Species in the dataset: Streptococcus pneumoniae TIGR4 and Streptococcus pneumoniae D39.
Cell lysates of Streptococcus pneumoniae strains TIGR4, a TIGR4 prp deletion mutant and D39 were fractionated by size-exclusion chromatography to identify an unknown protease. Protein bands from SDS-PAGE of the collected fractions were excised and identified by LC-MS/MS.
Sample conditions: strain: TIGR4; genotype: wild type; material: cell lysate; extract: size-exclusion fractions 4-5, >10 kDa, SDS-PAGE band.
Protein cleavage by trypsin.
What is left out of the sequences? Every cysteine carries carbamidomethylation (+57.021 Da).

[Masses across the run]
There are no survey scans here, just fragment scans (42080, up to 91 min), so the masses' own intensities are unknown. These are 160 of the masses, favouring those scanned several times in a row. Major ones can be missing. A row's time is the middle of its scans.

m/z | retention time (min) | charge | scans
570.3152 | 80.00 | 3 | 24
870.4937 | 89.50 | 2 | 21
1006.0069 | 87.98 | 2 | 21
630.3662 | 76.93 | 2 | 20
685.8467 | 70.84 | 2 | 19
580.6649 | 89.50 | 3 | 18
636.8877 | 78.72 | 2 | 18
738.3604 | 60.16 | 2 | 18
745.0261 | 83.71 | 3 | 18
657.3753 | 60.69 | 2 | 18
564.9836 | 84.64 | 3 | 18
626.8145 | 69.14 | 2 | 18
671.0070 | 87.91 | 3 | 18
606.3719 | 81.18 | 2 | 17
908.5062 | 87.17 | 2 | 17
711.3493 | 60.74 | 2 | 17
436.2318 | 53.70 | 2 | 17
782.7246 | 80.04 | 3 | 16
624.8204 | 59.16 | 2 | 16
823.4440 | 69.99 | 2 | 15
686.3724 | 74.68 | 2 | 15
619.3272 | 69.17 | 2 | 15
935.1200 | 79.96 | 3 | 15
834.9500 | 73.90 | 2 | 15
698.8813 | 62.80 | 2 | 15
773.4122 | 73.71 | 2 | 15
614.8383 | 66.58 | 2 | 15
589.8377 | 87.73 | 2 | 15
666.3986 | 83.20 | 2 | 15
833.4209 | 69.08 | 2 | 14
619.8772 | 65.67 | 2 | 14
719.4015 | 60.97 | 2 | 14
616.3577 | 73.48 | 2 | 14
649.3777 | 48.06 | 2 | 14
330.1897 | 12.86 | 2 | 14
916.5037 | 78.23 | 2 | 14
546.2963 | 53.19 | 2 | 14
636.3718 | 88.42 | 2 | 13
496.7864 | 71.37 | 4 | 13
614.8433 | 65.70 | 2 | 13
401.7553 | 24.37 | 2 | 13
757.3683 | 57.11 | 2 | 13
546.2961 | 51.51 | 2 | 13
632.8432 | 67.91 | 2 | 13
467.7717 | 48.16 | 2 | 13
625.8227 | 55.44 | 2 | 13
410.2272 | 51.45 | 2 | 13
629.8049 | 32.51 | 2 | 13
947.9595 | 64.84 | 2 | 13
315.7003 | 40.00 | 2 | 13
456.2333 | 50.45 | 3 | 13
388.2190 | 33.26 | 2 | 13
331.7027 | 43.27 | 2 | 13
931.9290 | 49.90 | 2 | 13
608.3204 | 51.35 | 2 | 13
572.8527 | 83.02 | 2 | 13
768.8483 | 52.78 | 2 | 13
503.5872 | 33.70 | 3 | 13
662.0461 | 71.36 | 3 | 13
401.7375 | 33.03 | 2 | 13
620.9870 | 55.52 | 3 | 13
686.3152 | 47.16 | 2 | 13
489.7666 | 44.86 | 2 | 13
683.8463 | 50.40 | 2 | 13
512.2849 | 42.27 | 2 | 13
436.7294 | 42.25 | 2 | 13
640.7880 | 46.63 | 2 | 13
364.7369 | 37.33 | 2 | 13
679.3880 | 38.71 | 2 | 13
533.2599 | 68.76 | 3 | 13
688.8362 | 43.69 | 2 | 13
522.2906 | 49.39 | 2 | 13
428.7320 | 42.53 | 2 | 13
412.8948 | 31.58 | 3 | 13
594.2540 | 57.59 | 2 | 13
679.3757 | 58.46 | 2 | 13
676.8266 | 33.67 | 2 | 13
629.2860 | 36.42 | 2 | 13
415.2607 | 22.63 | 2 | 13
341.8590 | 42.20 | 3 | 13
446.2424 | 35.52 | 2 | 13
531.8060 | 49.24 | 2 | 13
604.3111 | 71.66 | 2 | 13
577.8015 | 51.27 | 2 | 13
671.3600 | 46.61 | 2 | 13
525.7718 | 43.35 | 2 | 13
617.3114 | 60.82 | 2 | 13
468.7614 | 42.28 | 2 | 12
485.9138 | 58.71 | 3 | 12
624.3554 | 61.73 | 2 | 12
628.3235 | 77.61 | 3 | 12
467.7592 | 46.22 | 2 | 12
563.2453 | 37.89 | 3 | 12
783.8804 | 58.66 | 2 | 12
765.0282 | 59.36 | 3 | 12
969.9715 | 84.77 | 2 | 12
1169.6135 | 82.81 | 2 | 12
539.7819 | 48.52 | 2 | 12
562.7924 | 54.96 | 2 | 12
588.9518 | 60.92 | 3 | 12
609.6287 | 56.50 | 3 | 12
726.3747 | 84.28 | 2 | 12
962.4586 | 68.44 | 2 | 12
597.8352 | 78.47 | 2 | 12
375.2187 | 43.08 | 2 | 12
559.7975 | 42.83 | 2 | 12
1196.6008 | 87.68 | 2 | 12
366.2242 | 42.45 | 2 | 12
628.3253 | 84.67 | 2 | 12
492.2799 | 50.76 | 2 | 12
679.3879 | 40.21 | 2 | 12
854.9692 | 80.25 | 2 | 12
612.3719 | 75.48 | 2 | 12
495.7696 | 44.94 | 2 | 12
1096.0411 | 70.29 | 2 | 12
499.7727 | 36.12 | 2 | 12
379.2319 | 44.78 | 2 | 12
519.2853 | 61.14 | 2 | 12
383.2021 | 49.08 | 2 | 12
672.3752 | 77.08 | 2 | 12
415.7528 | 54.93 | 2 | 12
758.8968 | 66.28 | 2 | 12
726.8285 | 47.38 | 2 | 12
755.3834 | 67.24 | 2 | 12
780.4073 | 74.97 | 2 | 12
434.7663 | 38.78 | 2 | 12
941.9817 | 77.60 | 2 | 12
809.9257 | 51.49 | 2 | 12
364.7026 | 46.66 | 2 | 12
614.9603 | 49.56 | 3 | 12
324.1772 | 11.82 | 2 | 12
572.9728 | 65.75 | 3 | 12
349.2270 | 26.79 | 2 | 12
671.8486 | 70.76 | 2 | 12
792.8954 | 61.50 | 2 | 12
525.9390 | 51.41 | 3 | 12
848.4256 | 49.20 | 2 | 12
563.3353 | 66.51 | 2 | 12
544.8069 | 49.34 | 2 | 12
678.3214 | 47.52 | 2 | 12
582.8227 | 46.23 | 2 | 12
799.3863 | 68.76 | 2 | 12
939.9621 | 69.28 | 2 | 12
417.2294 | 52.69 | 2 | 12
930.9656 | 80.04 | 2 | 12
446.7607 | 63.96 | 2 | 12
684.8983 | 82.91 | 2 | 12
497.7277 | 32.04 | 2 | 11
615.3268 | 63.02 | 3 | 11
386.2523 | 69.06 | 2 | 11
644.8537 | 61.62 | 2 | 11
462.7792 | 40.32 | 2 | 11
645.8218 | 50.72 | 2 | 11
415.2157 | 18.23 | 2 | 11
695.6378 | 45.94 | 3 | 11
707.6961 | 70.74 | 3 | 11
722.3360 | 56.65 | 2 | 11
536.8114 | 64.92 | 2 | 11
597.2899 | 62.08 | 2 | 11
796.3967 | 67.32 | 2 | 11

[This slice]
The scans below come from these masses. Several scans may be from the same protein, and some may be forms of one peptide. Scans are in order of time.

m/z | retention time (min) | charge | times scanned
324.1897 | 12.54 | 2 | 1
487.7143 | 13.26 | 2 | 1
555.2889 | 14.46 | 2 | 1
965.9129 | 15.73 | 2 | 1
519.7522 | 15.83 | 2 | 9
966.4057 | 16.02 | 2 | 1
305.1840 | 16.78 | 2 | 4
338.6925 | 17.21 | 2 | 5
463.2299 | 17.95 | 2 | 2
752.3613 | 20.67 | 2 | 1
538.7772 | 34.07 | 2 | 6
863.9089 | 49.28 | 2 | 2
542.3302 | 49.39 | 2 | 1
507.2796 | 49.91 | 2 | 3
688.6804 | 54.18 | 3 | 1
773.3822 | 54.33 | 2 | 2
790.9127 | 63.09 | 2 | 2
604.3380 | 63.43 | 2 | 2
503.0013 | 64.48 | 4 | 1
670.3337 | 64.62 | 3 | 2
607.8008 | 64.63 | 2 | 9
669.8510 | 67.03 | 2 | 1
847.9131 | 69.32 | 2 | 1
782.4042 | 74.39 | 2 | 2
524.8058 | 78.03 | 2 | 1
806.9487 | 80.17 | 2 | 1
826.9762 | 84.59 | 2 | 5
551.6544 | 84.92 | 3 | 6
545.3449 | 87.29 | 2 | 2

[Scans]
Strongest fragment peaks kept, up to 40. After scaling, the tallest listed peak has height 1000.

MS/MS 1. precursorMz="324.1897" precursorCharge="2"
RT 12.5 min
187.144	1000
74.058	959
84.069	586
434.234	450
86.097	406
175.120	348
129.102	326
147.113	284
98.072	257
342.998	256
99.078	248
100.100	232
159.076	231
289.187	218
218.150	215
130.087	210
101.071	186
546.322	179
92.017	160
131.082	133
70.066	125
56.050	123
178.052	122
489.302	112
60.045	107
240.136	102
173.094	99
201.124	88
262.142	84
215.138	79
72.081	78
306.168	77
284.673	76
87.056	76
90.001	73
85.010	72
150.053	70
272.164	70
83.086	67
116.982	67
Explained peaks: 147.113 -> y1 | 218.150 -> y2 | 289.187 -> y3 | 489.302 -> y5 | 546.322 -> y6 | 159.076 -> b2 | 129.102 -> y1-H2O | 130.087 -> y1-NH3 | 201.124 -> y2-NH3 | 272.164 -> y3-NH3 | 131.082 -> a2 | 60.045 -> immonium S | 86.097 -> immonium L/I
ID: TGSLAAK
Conf.: confident
Protein: PTS system glucose-specific EIICBA component (exp5, P35595)

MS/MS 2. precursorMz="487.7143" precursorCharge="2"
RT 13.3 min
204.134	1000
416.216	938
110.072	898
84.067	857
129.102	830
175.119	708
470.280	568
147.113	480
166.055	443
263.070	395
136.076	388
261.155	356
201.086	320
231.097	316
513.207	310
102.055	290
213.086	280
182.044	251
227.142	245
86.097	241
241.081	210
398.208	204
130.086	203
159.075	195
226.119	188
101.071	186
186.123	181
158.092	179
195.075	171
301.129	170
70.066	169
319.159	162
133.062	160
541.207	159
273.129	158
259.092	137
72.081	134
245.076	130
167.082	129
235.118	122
Explained peaks: 147.113 -> y1 | 204.134 -> y2 | 319.159 -> y3 | 416.216 -> y4 | 259.092 -> b2 | 129.102 -> y1-H2O | 130.086 -> y1-NH3 | 186.123 -> y2-H2O | 398.208 -> y4-H2O | 241.081 -> b2-H2O | 541.207 -> b4-H2O | 102.055 -> a1 | 231.097 -> a2 | 213.086 -> PD internal | 235.118 -> HP internal | 301.129 -> YH internal | 513.207 -> YHPD internal | 70.066 -> immonium P | 110.072 -> immonium H | 136.076 -> immonium Y
ID: EEYHPDGK
Conf.: confident
Protein: ATP synthase gamma chain (atpG, Q04HT8)

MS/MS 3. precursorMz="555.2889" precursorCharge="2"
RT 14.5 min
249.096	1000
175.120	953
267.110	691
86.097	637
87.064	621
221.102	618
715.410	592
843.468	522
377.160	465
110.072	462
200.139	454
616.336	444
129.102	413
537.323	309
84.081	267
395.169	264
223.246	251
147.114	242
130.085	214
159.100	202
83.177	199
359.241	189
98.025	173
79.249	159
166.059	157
Explained peaks: 175.120 -> y1 | 359.241 -> y3 | 616.336 -> y5 | 715.410 -> y6 | 843.468 -> y7 | 267.110 -> b2 | 395.169 -> b3 | 249.096 -> b2-H2O | 377.160 -> b3-H2O | 86.097 -> immonium L/I | 110.072 -> immonium H
ID: EHQVQEALR
Conf.: confident
Protein: TPR domain protein (SPD_1331, A0A0H2ZNR7)

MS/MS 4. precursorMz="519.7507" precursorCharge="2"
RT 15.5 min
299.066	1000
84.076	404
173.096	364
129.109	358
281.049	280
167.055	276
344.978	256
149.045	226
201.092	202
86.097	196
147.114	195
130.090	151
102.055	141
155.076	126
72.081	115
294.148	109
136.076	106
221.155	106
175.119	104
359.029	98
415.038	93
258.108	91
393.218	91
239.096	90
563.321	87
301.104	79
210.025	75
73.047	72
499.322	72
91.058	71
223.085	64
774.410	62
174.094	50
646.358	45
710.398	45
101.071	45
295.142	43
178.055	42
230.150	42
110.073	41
Explained peaks: 147.114 -> y1 | 294.148 -> y2 | 393.218 -> y3 | 563.321 -> y5 | 258.108 -> b3 | 230.150 -> y2-CH4SO | 499.322 -> y5-CH4SO | 646.358 -> y6-CH4SO | 72.081 -> immonium V | 86.097 -> immonium L/I | 102.055 -> immonium E
ID: AEGAM(ox)GLVM(ox)K
Conf.: fairly confident
Protein: PTS system glucose-specific EIICBA component (exp5, P35595)

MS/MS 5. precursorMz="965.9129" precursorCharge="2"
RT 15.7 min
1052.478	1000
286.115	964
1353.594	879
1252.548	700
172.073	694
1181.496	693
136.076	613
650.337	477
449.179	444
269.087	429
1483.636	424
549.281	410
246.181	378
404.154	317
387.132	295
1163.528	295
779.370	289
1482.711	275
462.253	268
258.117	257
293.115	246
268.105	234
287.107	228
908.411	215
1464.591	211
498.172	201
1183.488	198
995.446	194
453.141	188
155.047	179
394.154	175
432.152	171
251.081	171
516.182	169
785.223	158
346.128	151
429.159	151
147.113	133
Explained peaks: 147.113 -> y1 | 246.181 -> y2 | 462.253 -> y4 | 549.281 -> y5 | 650.337 -> y6 | 779.370 -> y7 | 908.411 -> y8 | 995.446 -> y9 | 1052.478 -> y10 | 1181.496 -> y11 | 1252.548 -> y12 | 1353.594 -> y13 | 172.073 -> b2 | 286.115 -> b3 | 449.179 -> b4 | 1163.528 -> y11-H2O | 155.047 -> b2-NH3 | 268.105 -> b3-H2O | 269.087 -> b3-NH3 | 432.152 -> b4-NH3 | 258.117 -> a3 | 136.076 -> immonium Y
ID: NGNYETAEGSEETSSEVK
Conf.: confident
Protein: PTS system glucose-specific EIICBA component (exp5, P35595)

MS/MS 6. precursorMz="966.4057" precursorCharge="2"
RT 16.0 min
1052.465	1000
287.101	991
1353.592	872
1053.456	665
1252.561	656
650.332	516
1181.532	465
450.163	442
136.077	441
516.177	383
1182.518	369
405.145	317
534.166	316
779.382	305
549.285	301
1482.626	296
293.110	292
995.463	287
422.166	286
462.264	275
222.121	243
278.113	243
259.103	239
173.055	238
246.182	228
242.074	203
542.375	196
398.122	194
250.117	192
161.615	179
Relative to scan 5, this peptide measures about 0.99 Da heavier. Recurring here: that scan's y4, y5, y6, y7, y9, y10, y12 and y13. Moved by the same mass: that scan's b2 to 173.055, b3 to 287.101, b4 to 450.163.
Explained peaks: 246.182 -> y2 | 462.264 -> y4 | 549.285 -> y5 | 650.332 -> y6 | 779.382 -> y7 | 995.463 -> y9 | 1052.465 -> y10 | 1181.532 -> y11 | 1252.561 -> y12 | 1353.592 -> y13 | 1482.626 -> y14 | 173.055 -> b2 | 287.101 -> b3 | 450.163 -> b4 | 259.103 -> a3 | 422.166 -> a4 | 250.117 -> NY-CO internal | 278.113 -> NY internal | 136.077 -> immonium Y
ID: N(deam)GNYETAEGSEETSSEVK
Conf.: fairly confident
Protein: PTS system glucose-specific EIICBA component (exp5, P35595)

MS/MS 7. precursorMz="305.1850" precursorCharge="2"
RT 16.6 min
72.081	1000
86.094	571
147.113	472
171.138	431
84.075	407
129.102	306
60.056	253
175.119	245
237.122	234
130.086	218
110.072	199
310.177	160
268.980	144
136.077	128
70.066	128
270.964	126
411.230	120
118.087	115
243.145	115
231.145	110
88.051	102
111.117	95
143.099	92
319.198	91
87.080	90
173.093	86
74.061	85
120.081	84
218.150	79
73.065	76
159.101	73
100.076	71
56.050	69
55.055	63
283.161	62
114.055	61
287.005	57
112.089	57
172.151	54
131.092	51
Explained peaks: nothing assigned
ID: no reliable match

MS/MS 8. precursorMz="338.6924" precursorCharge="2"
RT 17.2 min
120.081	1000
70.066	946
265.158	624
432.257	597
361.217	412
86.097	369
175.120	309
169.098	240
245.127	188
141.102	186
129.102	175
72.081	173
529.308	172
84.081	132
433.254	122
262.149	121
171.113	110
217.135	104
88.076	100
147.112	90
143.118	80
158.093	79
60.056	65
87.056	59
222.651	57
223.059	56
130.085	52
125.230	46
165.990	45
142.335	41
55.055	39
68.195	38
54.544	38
Explained peaks: nothing assigned
ID: unidentified

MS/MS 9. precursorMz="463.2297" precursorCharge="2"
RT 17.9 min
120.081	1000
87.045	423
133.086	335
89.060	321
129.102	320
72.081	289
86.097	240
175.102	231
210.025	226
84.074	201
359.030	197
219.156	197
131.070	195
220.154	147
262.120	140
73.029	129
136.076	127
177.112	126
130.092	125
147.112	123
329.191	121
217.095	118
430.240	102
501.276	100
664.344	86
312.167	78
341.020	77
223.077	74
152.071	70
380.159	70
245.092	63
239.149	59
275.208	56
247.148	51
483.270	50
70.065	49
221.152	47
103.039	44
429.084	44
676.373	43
Explained peaks: 329.191 -> y3 | 430.240 -> y4 | 501.276 -> y5 | 664.344 -> y6 | 262.120 -> b2 | 312.167 -> y3-NH3 | 483.270 -> y5-H2O | 245.092 -> b2-NH3 | 70.065 -> immonium P | 120.081 -> immonium F | 136.076 -> immonium Y
ID: FNYATPGR
Conf.: confident
Protein: PTS system glucose-specific EIICBA component (exp5, P35595)

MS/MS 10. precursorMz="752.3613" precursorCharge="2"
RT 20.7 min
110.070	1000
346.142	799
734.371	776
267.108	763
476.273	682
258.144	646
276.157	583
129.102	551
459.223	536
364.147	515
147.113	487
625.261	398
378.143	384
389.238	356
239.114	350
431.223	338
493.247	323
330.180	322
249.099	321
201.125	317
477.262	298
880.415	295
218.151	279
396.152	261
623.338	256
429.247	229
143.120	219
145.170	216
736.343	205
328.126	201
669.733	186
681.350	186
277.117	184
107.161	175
Explained peaks: nothing assigned
ID: unassigned

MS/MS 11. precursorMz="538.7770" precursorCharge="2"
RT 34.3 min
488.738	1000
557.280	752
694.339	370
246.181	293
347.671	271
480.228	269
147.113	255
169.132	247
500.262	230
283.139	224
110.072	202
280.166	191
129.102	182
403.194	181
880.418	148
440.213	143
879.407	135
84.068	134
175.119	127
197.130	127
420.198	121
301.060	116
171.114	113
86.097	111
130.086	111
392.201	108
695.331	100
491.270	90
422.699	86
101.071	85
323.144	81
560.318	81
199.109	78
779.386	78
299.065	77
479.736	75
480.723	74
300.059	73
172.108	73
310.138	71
Explained peaks: 147.113 -> y1 | 246.181 -> y2 | 779.386 -> y7 | 880.418 -> y8 | 197.130 -> b2 | 129.102 -> y1-H2O | 130.086 -> y1-NH3 | 480.723 -> y9-NH3^2+ | 280.166 -> b3-H2O | 169.132 -> a2
ID: VPTESTTDVK
Conf.: fairly confident
Protein: DUF4300 domain-containing protein (SP_0899, A0A0H2UPK1)

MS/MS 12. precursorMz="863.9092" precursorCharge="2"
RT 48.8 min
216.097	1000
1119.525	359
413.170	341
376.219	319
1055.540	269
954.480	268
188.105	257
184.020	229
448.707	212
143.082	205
Explained peaks: 376.219 -> y4 | 216.097 -> b2 | 413.170 -> b4-H2O | 188.105 -> a2 | 143.082 -> AA internal
ID: NTSQITNAM(ox)QM(ox)VSAAK
Conf.: tentative
Protein: ATP synthase gamma chain (atpG, Q04HT8), if the peptide is right

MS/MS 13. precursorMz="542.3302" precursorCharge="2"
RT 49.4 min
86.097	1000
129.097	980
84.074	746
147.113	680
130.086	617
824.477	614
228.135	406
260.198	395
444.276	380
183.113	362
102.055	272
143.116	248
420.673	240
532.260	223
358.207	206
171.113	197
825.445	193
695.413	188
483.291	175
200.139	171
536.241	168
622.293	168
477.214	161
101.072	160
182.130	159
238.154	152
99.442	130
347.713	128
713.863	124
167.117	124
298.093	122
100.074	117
Explained peaks: 147.113 -> y1 | 260.198 -> y2 | 171.113 -> b2 | 130.086 -> y1-NH3 | 143.116 -> a2 | 86.097 -> immonium L/I | 102.055 -> immonium E
ID: GLVRPTAELK
Conf.: fairly confident
Protein: Aspartate-semialdehyde dehydrogenase (asd, A0A0H2UPS5)

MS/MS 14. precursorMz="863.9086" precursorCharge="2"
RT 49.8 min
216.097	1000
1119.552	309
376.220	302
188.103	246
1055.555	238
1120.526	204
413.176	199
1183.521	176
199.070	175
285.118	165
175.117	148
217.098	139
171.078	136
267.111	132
Explained peaks: 376.220 -> y4 | 1183.521 -> y11 | 216.097 -> b2 | 1119.552 -> y11-CH4SO | 199.070 -> b2-NH3 | 285.118 -> b3-H2O | 413.176 -> b4-H2O | 188.103 -> a2 | 217.098 -> b2 isotope
ID: NTSQITNAM(ox)QM(ox)VSAAK
Conf.: tentative
Protein: ATP synthase gamma chain (atpG, Q04HT8), if the peptide is right

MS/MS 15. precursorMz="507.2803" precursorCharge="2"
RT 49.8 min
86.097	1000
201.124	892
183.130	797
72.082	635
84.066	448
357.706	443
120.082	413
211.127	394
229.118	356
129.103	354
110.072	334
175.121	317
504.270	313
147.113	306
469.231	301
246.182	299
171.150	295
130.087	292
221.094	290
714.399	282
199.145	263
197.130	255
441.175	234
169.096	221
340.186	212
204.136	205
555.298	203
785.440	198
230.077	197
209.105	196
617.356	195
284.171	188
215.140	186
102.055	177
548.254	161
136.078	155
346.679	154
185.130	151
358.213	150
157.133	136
Explained peaks: 147.113 -> y1 | 246.182 -> y2 | 504.270 -> y4 | 617.356 -> y5 | 714.399 -> y6 | 357.706 -> y6^2+ | 785.440 -> y7 | 229.118 -> b2 | 129.103 -> y1-H2O | 130.087 -> y1-NH3 | 102.055 -> a1 | 201.124 -> a2 | 169.096 -> AP internal | 340.186 -> PIE internal | 469.231 -> PIEE internal | 72.082 -> immonium V | 86.097 -> immonium L/I
ID: EVAPIEEVK
Conf.: confident
Protein: Aspartate-semialdehyde dehydrogenase (asd, A0A0H2UPS5)

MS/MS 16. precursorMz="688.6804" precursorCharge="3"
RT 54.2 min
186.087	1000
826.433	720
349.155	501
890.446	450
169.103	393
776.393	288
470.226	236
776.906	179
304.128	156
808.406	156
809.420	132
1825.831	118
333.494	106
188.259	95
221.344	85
Explained peaks: 890.446 -> y7 | 808.406 -> y14^2+ | 186.087 -> b2 | 349.155 -> b3 | 470.226 -> PVGTD internal
ID: ANYVPVGTDQKPM(ox)IEQTR with an M+1 precursor
Conf.: tentative
Protein: Tryptophan--tRNA ligase (trpS, P67595), if the peptide is right

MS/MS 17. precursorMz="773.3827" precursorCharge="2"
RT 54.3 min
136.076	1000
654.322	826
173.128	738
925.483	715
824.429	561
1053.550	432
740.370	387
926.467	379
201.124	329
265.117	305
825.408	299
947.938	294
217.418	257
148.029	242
Explained peaks: 654.322 -> y5 | 824.429 -> y7 | 925.483 -> y8 | 201.124 -> b2 | 173.128 -> a2 | 265.117 -> TY internal | 136.076 -> immonium Y
ID: SIYEQTGISTYQR
Conf.: fairly confident
Protein: TPR domain protein (SPD_1331, A0A0H2ZNR7)

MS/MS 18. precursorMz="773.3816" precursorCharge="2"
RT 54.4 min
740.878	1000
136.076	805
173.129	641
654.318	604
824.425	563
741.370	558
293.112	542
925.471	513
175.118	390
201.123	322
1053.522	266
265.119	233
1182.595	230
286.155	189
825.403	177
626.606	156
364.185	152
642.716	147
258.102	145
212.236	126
Same precursor as scan 17 and at about the same time. Shared peaks include scan 17's b2, y5, y7 and y8.
Explained peaks: 175.118 -> y1 | 654.318 -> y5 | 824.425 -> y7 | 925.471 -> y8 | 1053.522 -> y9 | 201.123 -> b2 | 364.185 -> b3 | 173.129 -> a2 | 265.119 -> TY internal | 293.112 -> YE internal | 136.076 -> immonium Y
ID: SIYEQTGISTYQR
Conf.: confident
Protein: TPR domain protein (SPD_1331, A0A0H2ZNR7)

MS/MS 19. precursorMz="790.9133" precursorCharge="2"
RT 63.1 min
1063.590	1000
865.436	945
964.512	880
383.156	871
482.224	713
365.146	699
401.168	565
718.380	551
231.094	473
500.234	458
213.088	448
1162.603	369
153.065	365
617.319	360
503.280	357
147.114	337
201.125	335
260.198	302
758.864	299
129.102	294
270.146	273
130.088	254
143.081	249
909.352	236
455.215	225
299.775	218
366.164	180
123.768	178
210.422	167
Explained peaks: 147.114 -> y1 | 260.198 -> y2 | 503.280 -> y5 | 718.380 -> y7 | 865.436 -> y8 | 1063.590 -> y10 | 231.094 -> b2 | 617.319 -> b6 | 964.512 -> b9 | 129.102 -> y1-H2O | 130.088 -> y1-NH3 | 213.088 -> b2-H2O | 401.168 -> b4-H2O | 500.234 -> b5-H2O | 201.125 -> TV internal
ID: ETSTVVVFTNGDAIK
Conf.: confident
Protein: PTS system glucose-specific EIICBA component (exp5, P35595)

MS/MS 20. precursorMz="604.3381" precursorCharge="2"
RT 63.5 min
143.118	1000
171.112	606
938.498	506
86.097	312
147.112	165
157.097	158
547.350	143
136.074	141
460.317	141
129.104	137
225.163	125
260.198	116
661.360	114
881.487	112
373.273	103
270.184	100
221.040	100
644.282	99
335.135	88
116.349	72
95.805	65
Explained peaks: 147.112 -> y1 | 260.198 -> y2 | 460.317 -> y4 | 547.350 -> y5 | 881.487 -> y8 | 938.498 -> y9 | 171.112 -> b2 | 270.184 -> b3 | 129.104 -> y1-H2O | 143.118 -> a2 | 157.097 -> VG internal | 335.135 -> GYN internal | 86.097 -> immonium L/I | 136.074 -> immonium Y
ID: GLVGGYNSSILK
Conf.: confident
Protein: ATP synthase gamma chain (atpG, Q04HT8)

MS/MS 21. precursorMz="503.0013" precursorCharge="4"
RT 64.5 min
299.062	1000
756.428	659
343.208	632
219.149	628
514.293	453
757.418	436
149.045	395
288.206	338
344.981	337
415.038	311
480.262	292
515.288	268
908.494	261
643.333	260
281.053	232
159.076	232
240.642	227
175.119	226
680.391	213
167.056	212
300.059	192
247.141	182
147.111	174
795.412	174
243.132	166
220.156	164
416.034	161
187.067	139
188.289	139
Explained peaks: 175.119 -> y1 | 343.208 -> y3 | 480.262 -> y4 | 240.642 -> y4^2+ | 680.391 -> y6 | 795.412 -> y7 | 908.494 -> y8 | 159.076 -> b2
ID: GTDASQYQHLLDTVHPAR
Conf.: fairly confident
Protein: PTS system glucose-specific EIICBA component (exp5, P35595)

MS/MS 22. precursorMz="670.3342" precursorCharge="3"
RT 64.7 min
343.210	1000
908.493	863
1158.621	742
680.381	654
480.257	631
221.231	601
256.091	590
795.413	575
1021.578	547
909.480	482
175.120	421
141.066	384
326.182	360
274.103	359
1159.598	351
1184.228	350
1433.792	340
Same neutral mass as scan 21, in a different charge state and at about the same time. Recurring here: that scan's y1, y3, y6, y7 and y8.
Explained peaks: 175.120 -> y1 | 343.210 -> y3 | 680.381 -> y6 | 795.413 -> y7 | 908.493 -> y8 | 1021.578 -> y9 | 1158.621 -> y10 | 274.103 -> b3 | 326.182 -> y3-NH3 | 141.066 -> b2-H2O | 256.091 -> b3-H2O
ID: GTDASQYQHLLDTVHPAR
Conf.: fairly confident
Protein: PTS system glucose-specific EIICBA component (exp5, P35595)

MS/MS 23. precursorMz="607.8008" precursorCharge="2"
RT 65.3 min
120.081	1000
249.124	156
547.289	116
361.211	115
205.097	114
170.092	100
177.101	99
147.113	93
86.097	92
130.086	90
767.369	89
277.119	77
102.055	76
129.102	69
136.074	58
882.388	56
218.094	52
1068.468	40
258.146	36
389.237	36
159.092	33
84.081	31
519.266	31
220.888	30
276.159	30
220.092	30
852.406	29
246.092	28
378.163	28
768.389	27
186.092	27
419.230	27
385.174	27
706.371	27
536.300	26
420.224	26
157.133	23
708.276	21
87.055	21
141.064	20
Explained peaks: 147.113 -> y1 | 276.159 -> y2 | 389.237 -> y3 | 536.300 -> y4 | 277.119 -> b2 | 378.163 -> b3 | 1068.468 -> b9 | 129.102 -> y1-H2O | 130.086 -> y1-NH3 | 258.146 -> y2-H2O | 249.124 -> a2 | 84.081 -> immonium K-NH3 | 86.097 -> immonium L/I | 102.055 -> immonium E | 120.081 -> immonium F
ID: FETATEFLEK
Conf.: confident
Protein: TPR domain protein (SPD_1331, A0A0H2ZNR7)

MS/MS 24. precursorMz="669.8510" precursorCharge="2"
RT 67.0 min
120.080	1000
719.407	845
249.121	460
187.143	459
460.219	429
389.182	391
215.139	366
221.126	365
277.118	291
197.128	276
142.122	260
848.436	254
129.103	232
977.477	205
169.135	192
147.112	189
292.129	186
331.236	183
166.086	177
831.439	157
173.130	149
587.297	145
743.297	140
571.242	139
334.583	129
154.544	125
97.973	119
Explained peaks: 147.112 -> y1 | 331.236 -> y3 | 719.407 -> y6 | 848.436 -> y7 | 977.477 -> y8 | 215.139 -> b2 | 129.103 -> y1-H2O | 831.439 -> y7-NH3 | 197.128 -> b2-H2O | 187.143 -> a2 | 221.126 -> TF-CO internal | 249.121 -> TF internal | 277.118 -> FE internal | 292.129 -> YQ internal | 389.182 -> PYQ internal | 460.219 -> PYQA internal | 120.080 -> immonium F
ID: LTFEEPYQAIK
Conf.: confident
Protein: DUF4300 domain-containing protein (SP_0899, A0A0H2UPK1)

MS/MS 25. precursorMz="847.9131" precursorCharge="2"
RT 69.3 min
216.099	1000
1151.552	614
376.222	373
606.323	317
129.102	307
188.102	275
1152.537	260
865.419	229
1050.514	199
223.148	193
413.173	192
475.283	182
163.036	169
Explained peaks: 376.222 -> y4 | 475.283 -> y5 | 606.323 -> y6 | 865.419 -> y8 | 1050.514 -> y10 | 1151.552 -> y11 | 216.099 -> b2 | 129.102 -> y1-H2O | 413.173 -> b4-H2O | 188.102 -> a2
ID: NTSQITNAMQMVSAAK
Conf.: fairly confident
Protein: ATP synthase gamma chain (atpG, Q04HT8)

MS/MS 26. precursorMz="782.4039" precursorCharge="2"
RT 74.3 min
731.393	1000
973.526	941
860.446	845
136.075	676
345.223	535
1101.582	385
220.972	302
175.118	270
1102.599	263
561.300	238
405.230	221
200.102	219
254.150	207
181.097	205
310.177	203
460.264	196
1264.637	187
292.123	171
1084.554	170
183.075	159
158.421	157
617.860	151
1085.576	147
Explained peaks: 175.118 -> y1 | 345.223 -> y3 | 561.300 -> y5 | 731.393 -> y7 | 860.446 -> y8 | 973.526 -> y9 | 1101.582 -> y10 | 1264.637 -> y11 | 1084.554 -> y10-NH3 | 136.075 -> immonium Y
ID: ADLYQLEGLTDVAR
Conf.: confident
Protein: TPR domain protein (SPD_1331, A0A0H2ZNR7)

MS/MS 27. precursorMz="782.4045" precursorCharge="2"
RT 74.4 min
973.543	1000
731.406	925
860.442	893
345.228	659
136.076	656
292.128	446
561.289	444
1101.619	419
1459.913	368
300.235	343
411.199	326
The same precursor as scan 26 and at about the same time. Recurring here: that scan's y3, y5, y7, y8 and y9.
Explained peaks: 345.228 -> y3 | 561.289 -> y5 | 731.406 -> y7 | 860.442 -> y8 | 973.543 -> y9 | 292.128 -> YQ internal | 136.076 -> immonium Y
ID: ADLYQLEGLTDVAR
Conf.: fairly confident
Protein: TPR domain protein (SPD_1331, A0A0H2ZNR7)

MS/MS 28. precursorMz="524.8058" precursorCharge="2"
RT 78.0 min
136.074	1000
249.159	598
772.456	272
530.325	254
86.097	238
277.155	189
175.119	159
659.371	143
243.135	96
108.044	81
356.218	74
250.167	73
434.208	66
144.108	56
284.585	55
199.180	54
Explained peaks: 175.119 -> y1 | 530.325 -> y4 | 659.371 -> y5 | 772.456 -> y6 | 277.155 -> b2 | 249.159 -> a2 | 243.135 -> LE internal | 356.218 -> LLE internal | 86.097 -> immonium L/I | 136.074 -> immonium Y
ID: YLLEILER
Conf.: confident
Protein: Tryptophan--tRNA ligase (trpS, P67595)

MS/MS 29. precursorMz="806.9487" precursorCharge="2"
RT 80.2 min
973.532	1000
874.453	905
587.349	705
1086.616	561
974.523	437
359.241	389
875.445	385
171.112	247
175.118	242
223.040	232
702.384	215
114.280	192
Explained peaks: 175.118 -> y1 | 359.241 -> y3 | 587.349 -> y5 | 702.384 -> y6 | 874.453 -> y8 | 973.532 -> y9 | 1086.616 -> y10 | 171.112 -> b2
ID: VAAGDLLVTADLDAIR
Conf.: confident
Protein: PTS system glucose-specific EIICBA component (exp5, P35595)

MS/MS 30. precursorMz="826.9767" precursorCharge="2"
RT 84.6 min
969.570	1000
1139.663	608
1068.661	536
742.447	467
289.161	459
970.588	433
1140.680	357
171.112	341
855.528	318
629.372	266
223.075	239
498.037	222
Explained peaks: 289.161 -> y3 | 629.372 -> y6 | 742.447 -> y7 | 855.528 -> y8 | 969.570 -> y9 | 1068.661 -> y10 | 171.112 -> b2
ID: VAAGSQAVNIINLLGGR
Conf.: fairly confident
Protein: PTS system glucose-specific EIICBA component (exp5, P35595)

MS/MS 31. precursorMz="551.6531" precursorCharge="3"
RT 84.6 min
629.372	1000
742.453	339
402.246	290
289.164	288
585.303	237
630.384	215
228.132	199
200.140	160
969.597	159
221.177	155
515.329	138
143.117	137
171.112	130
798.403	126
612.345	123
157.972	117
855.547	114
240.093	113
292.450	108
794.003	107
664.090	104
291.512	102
The same neutral mass as scan 30, at another charge and at about the same time. Recurring here: that scan's b2, y3, y6, y7 and y8.
Explained peaks: 289.164 -> y3 | 402.246 -> y4 | 515.329 -> y5 | 629.372 -> y6 | 742.453 -> y7 | 855.547 -> y8 | 969.597 -> y9 | 171.112 -> b2 | 585.303 -> b7 | 798.403 -> b9 | 612.345 -> y6-NH3 | 143.117 -> a2 | 200.140 -> NI-CO internal | 228.132 -> NI internal
ID: VAAGSQAVNIINLLGGR
Conf.: confident
Protein: PTS system glucose-specific EIICBA component (exp5, P35595)

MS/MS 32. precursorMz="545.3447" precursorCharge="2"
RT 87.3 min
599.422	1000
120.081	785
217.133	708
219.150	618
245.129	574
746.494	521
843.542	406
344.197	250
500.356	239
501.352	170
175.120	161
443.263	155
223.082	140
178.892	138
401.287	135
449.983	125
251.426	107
Explained peaks: 175.120 -> y1 | 401.287 -> y3 | 500.356 -> y4 | 599.422 -> y5 | 746.494 -> y6 | 843.542 -> y7 | 344.197 -> b3 | 219.150 -> a2 | 217.133 -> PF-CO internal | 245.129 -> PF internal | 443.263 -> VPFV internal | 120.081 -> immonium F
ID: FVPFVVILR
Conf.: confident
Protein: PTS system glucose-specific EIICBA component (exp5, P35595)

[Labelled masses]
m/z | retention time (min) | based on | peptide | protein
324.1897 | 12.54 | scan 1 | TGSLAAK | exp5
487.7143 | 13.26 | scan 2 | EEYHPDGK | atpG
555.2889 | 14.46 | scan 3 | EHQVQEALR | TPR domain protein (A0A0H2ZNR7)
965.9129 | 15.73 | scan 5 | NGNYETAEGSEETSSEVK | exp5
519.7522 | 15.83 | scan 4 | AEGAM(ox)GLVM(ox)K | exp5
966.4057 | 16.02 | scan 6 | N(deam)GNYETAEGSEETSSEVK | exp5
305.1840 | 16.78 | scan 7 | unknown | -
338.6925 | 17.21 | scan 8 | unknown | -
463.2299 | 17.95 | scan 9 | FNYATPGR | exp5
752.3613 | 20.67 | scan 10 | unknown | -
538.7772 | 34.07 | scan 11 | VPTESTTDVK | DUF4300 domain-containing protein (A0A0H2UPK1)
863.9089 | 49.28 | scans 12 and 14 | NTSQITNAM(ox)QM(ox)VSAAK (uncertain) | atpG, if the peptide is right
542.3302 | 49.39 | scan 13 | GLVRPTAELK | asd
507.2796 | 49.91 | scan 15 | EVAPIEEVK | asd
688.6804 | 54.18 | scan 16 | ANYVPVGTDQKPM(ox)IEQTR with an M+1 precursor (uncertain) | trpS, if the peptide is right
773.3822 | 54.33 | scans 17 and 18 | SIYEQTGISTYQR | TPR domain protein (A0A0H2ZNR7)
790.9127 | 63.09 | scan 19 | ETSTVVVFTNGDAIK | exp5
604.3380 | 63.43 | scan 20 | GLVGGYNSSILK | atpG
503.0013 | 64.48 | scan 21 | GTDASQYQHLLDTVHPAR | exp5
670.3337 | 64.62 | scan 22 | GTDASQYQHLLDTVHPAR | exp5
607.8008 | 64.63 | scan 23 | FETATEFLEK | TPR domain protein (A0A0H2ZNR7)
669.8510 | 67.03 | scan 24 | LTFEEPYQAIK | DUF4300 domain-containing protein (A0A0H2UPK1)
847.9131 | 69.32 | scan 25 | NTSQITNAMQMVSAAK | atpG
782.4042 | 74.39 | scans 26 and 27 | ADLYQLEGLTDVAR | TPR domain protein (A0A0H2ZNR7)
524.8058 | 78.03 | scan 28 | YLLEILER | trpS
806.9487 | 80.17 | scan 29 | VAAGDLLVTADLDAIR | exp5
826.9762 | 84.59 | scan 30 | VAAGSQAVNIINLLGGR | exp5
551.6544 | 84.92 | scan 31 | VAAGSQAVNIINLLGGR | exp5
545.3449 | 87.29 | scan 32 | FVPFVVILR | exp5

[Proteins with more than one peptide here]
- Scans 1, 4, 5, 6, 9, 19, 21, 22, 29, 30, 31 and 32: 9 peptides of PTS system glucose-specific EIICBA component (exp5, P35595). These scans cover residues 184-192, 293-310, 444-486, 517-526, 671-686, 691-705 and 712-718 of its 726 residues.
- Scans 2, 20 and 25: 3 peptides of ATP synthase gamma chain (atpG, Q04HT8). These scans cover residues 17-32, 89-100 and 107-114 of its 292 residues. Scans 12 and 14 may belong here too.
- Scans 3, 17, 18, 23, 26 and 27: 4 peptides of TPR domain protein (SPD_1331, A0A0H2ZNR7). These scans cover residues 104-117, 160-172, 183-192 and 247-255 of its 409 residues.
- Scans 11 and 24: 2 peptides of DUF4300 domain-containing protein (SP_0899, A0A0H2UPK1). These scans cover residues 178-187 and 243-253 of its 290 residues.
- Scans 13 and 15: 2 peptides of Aspartate-semialdehyde dehydrogenase (asd, A0A0H2UPS5). These scans cover residues 262-270 and 345-354 of its 358 residues.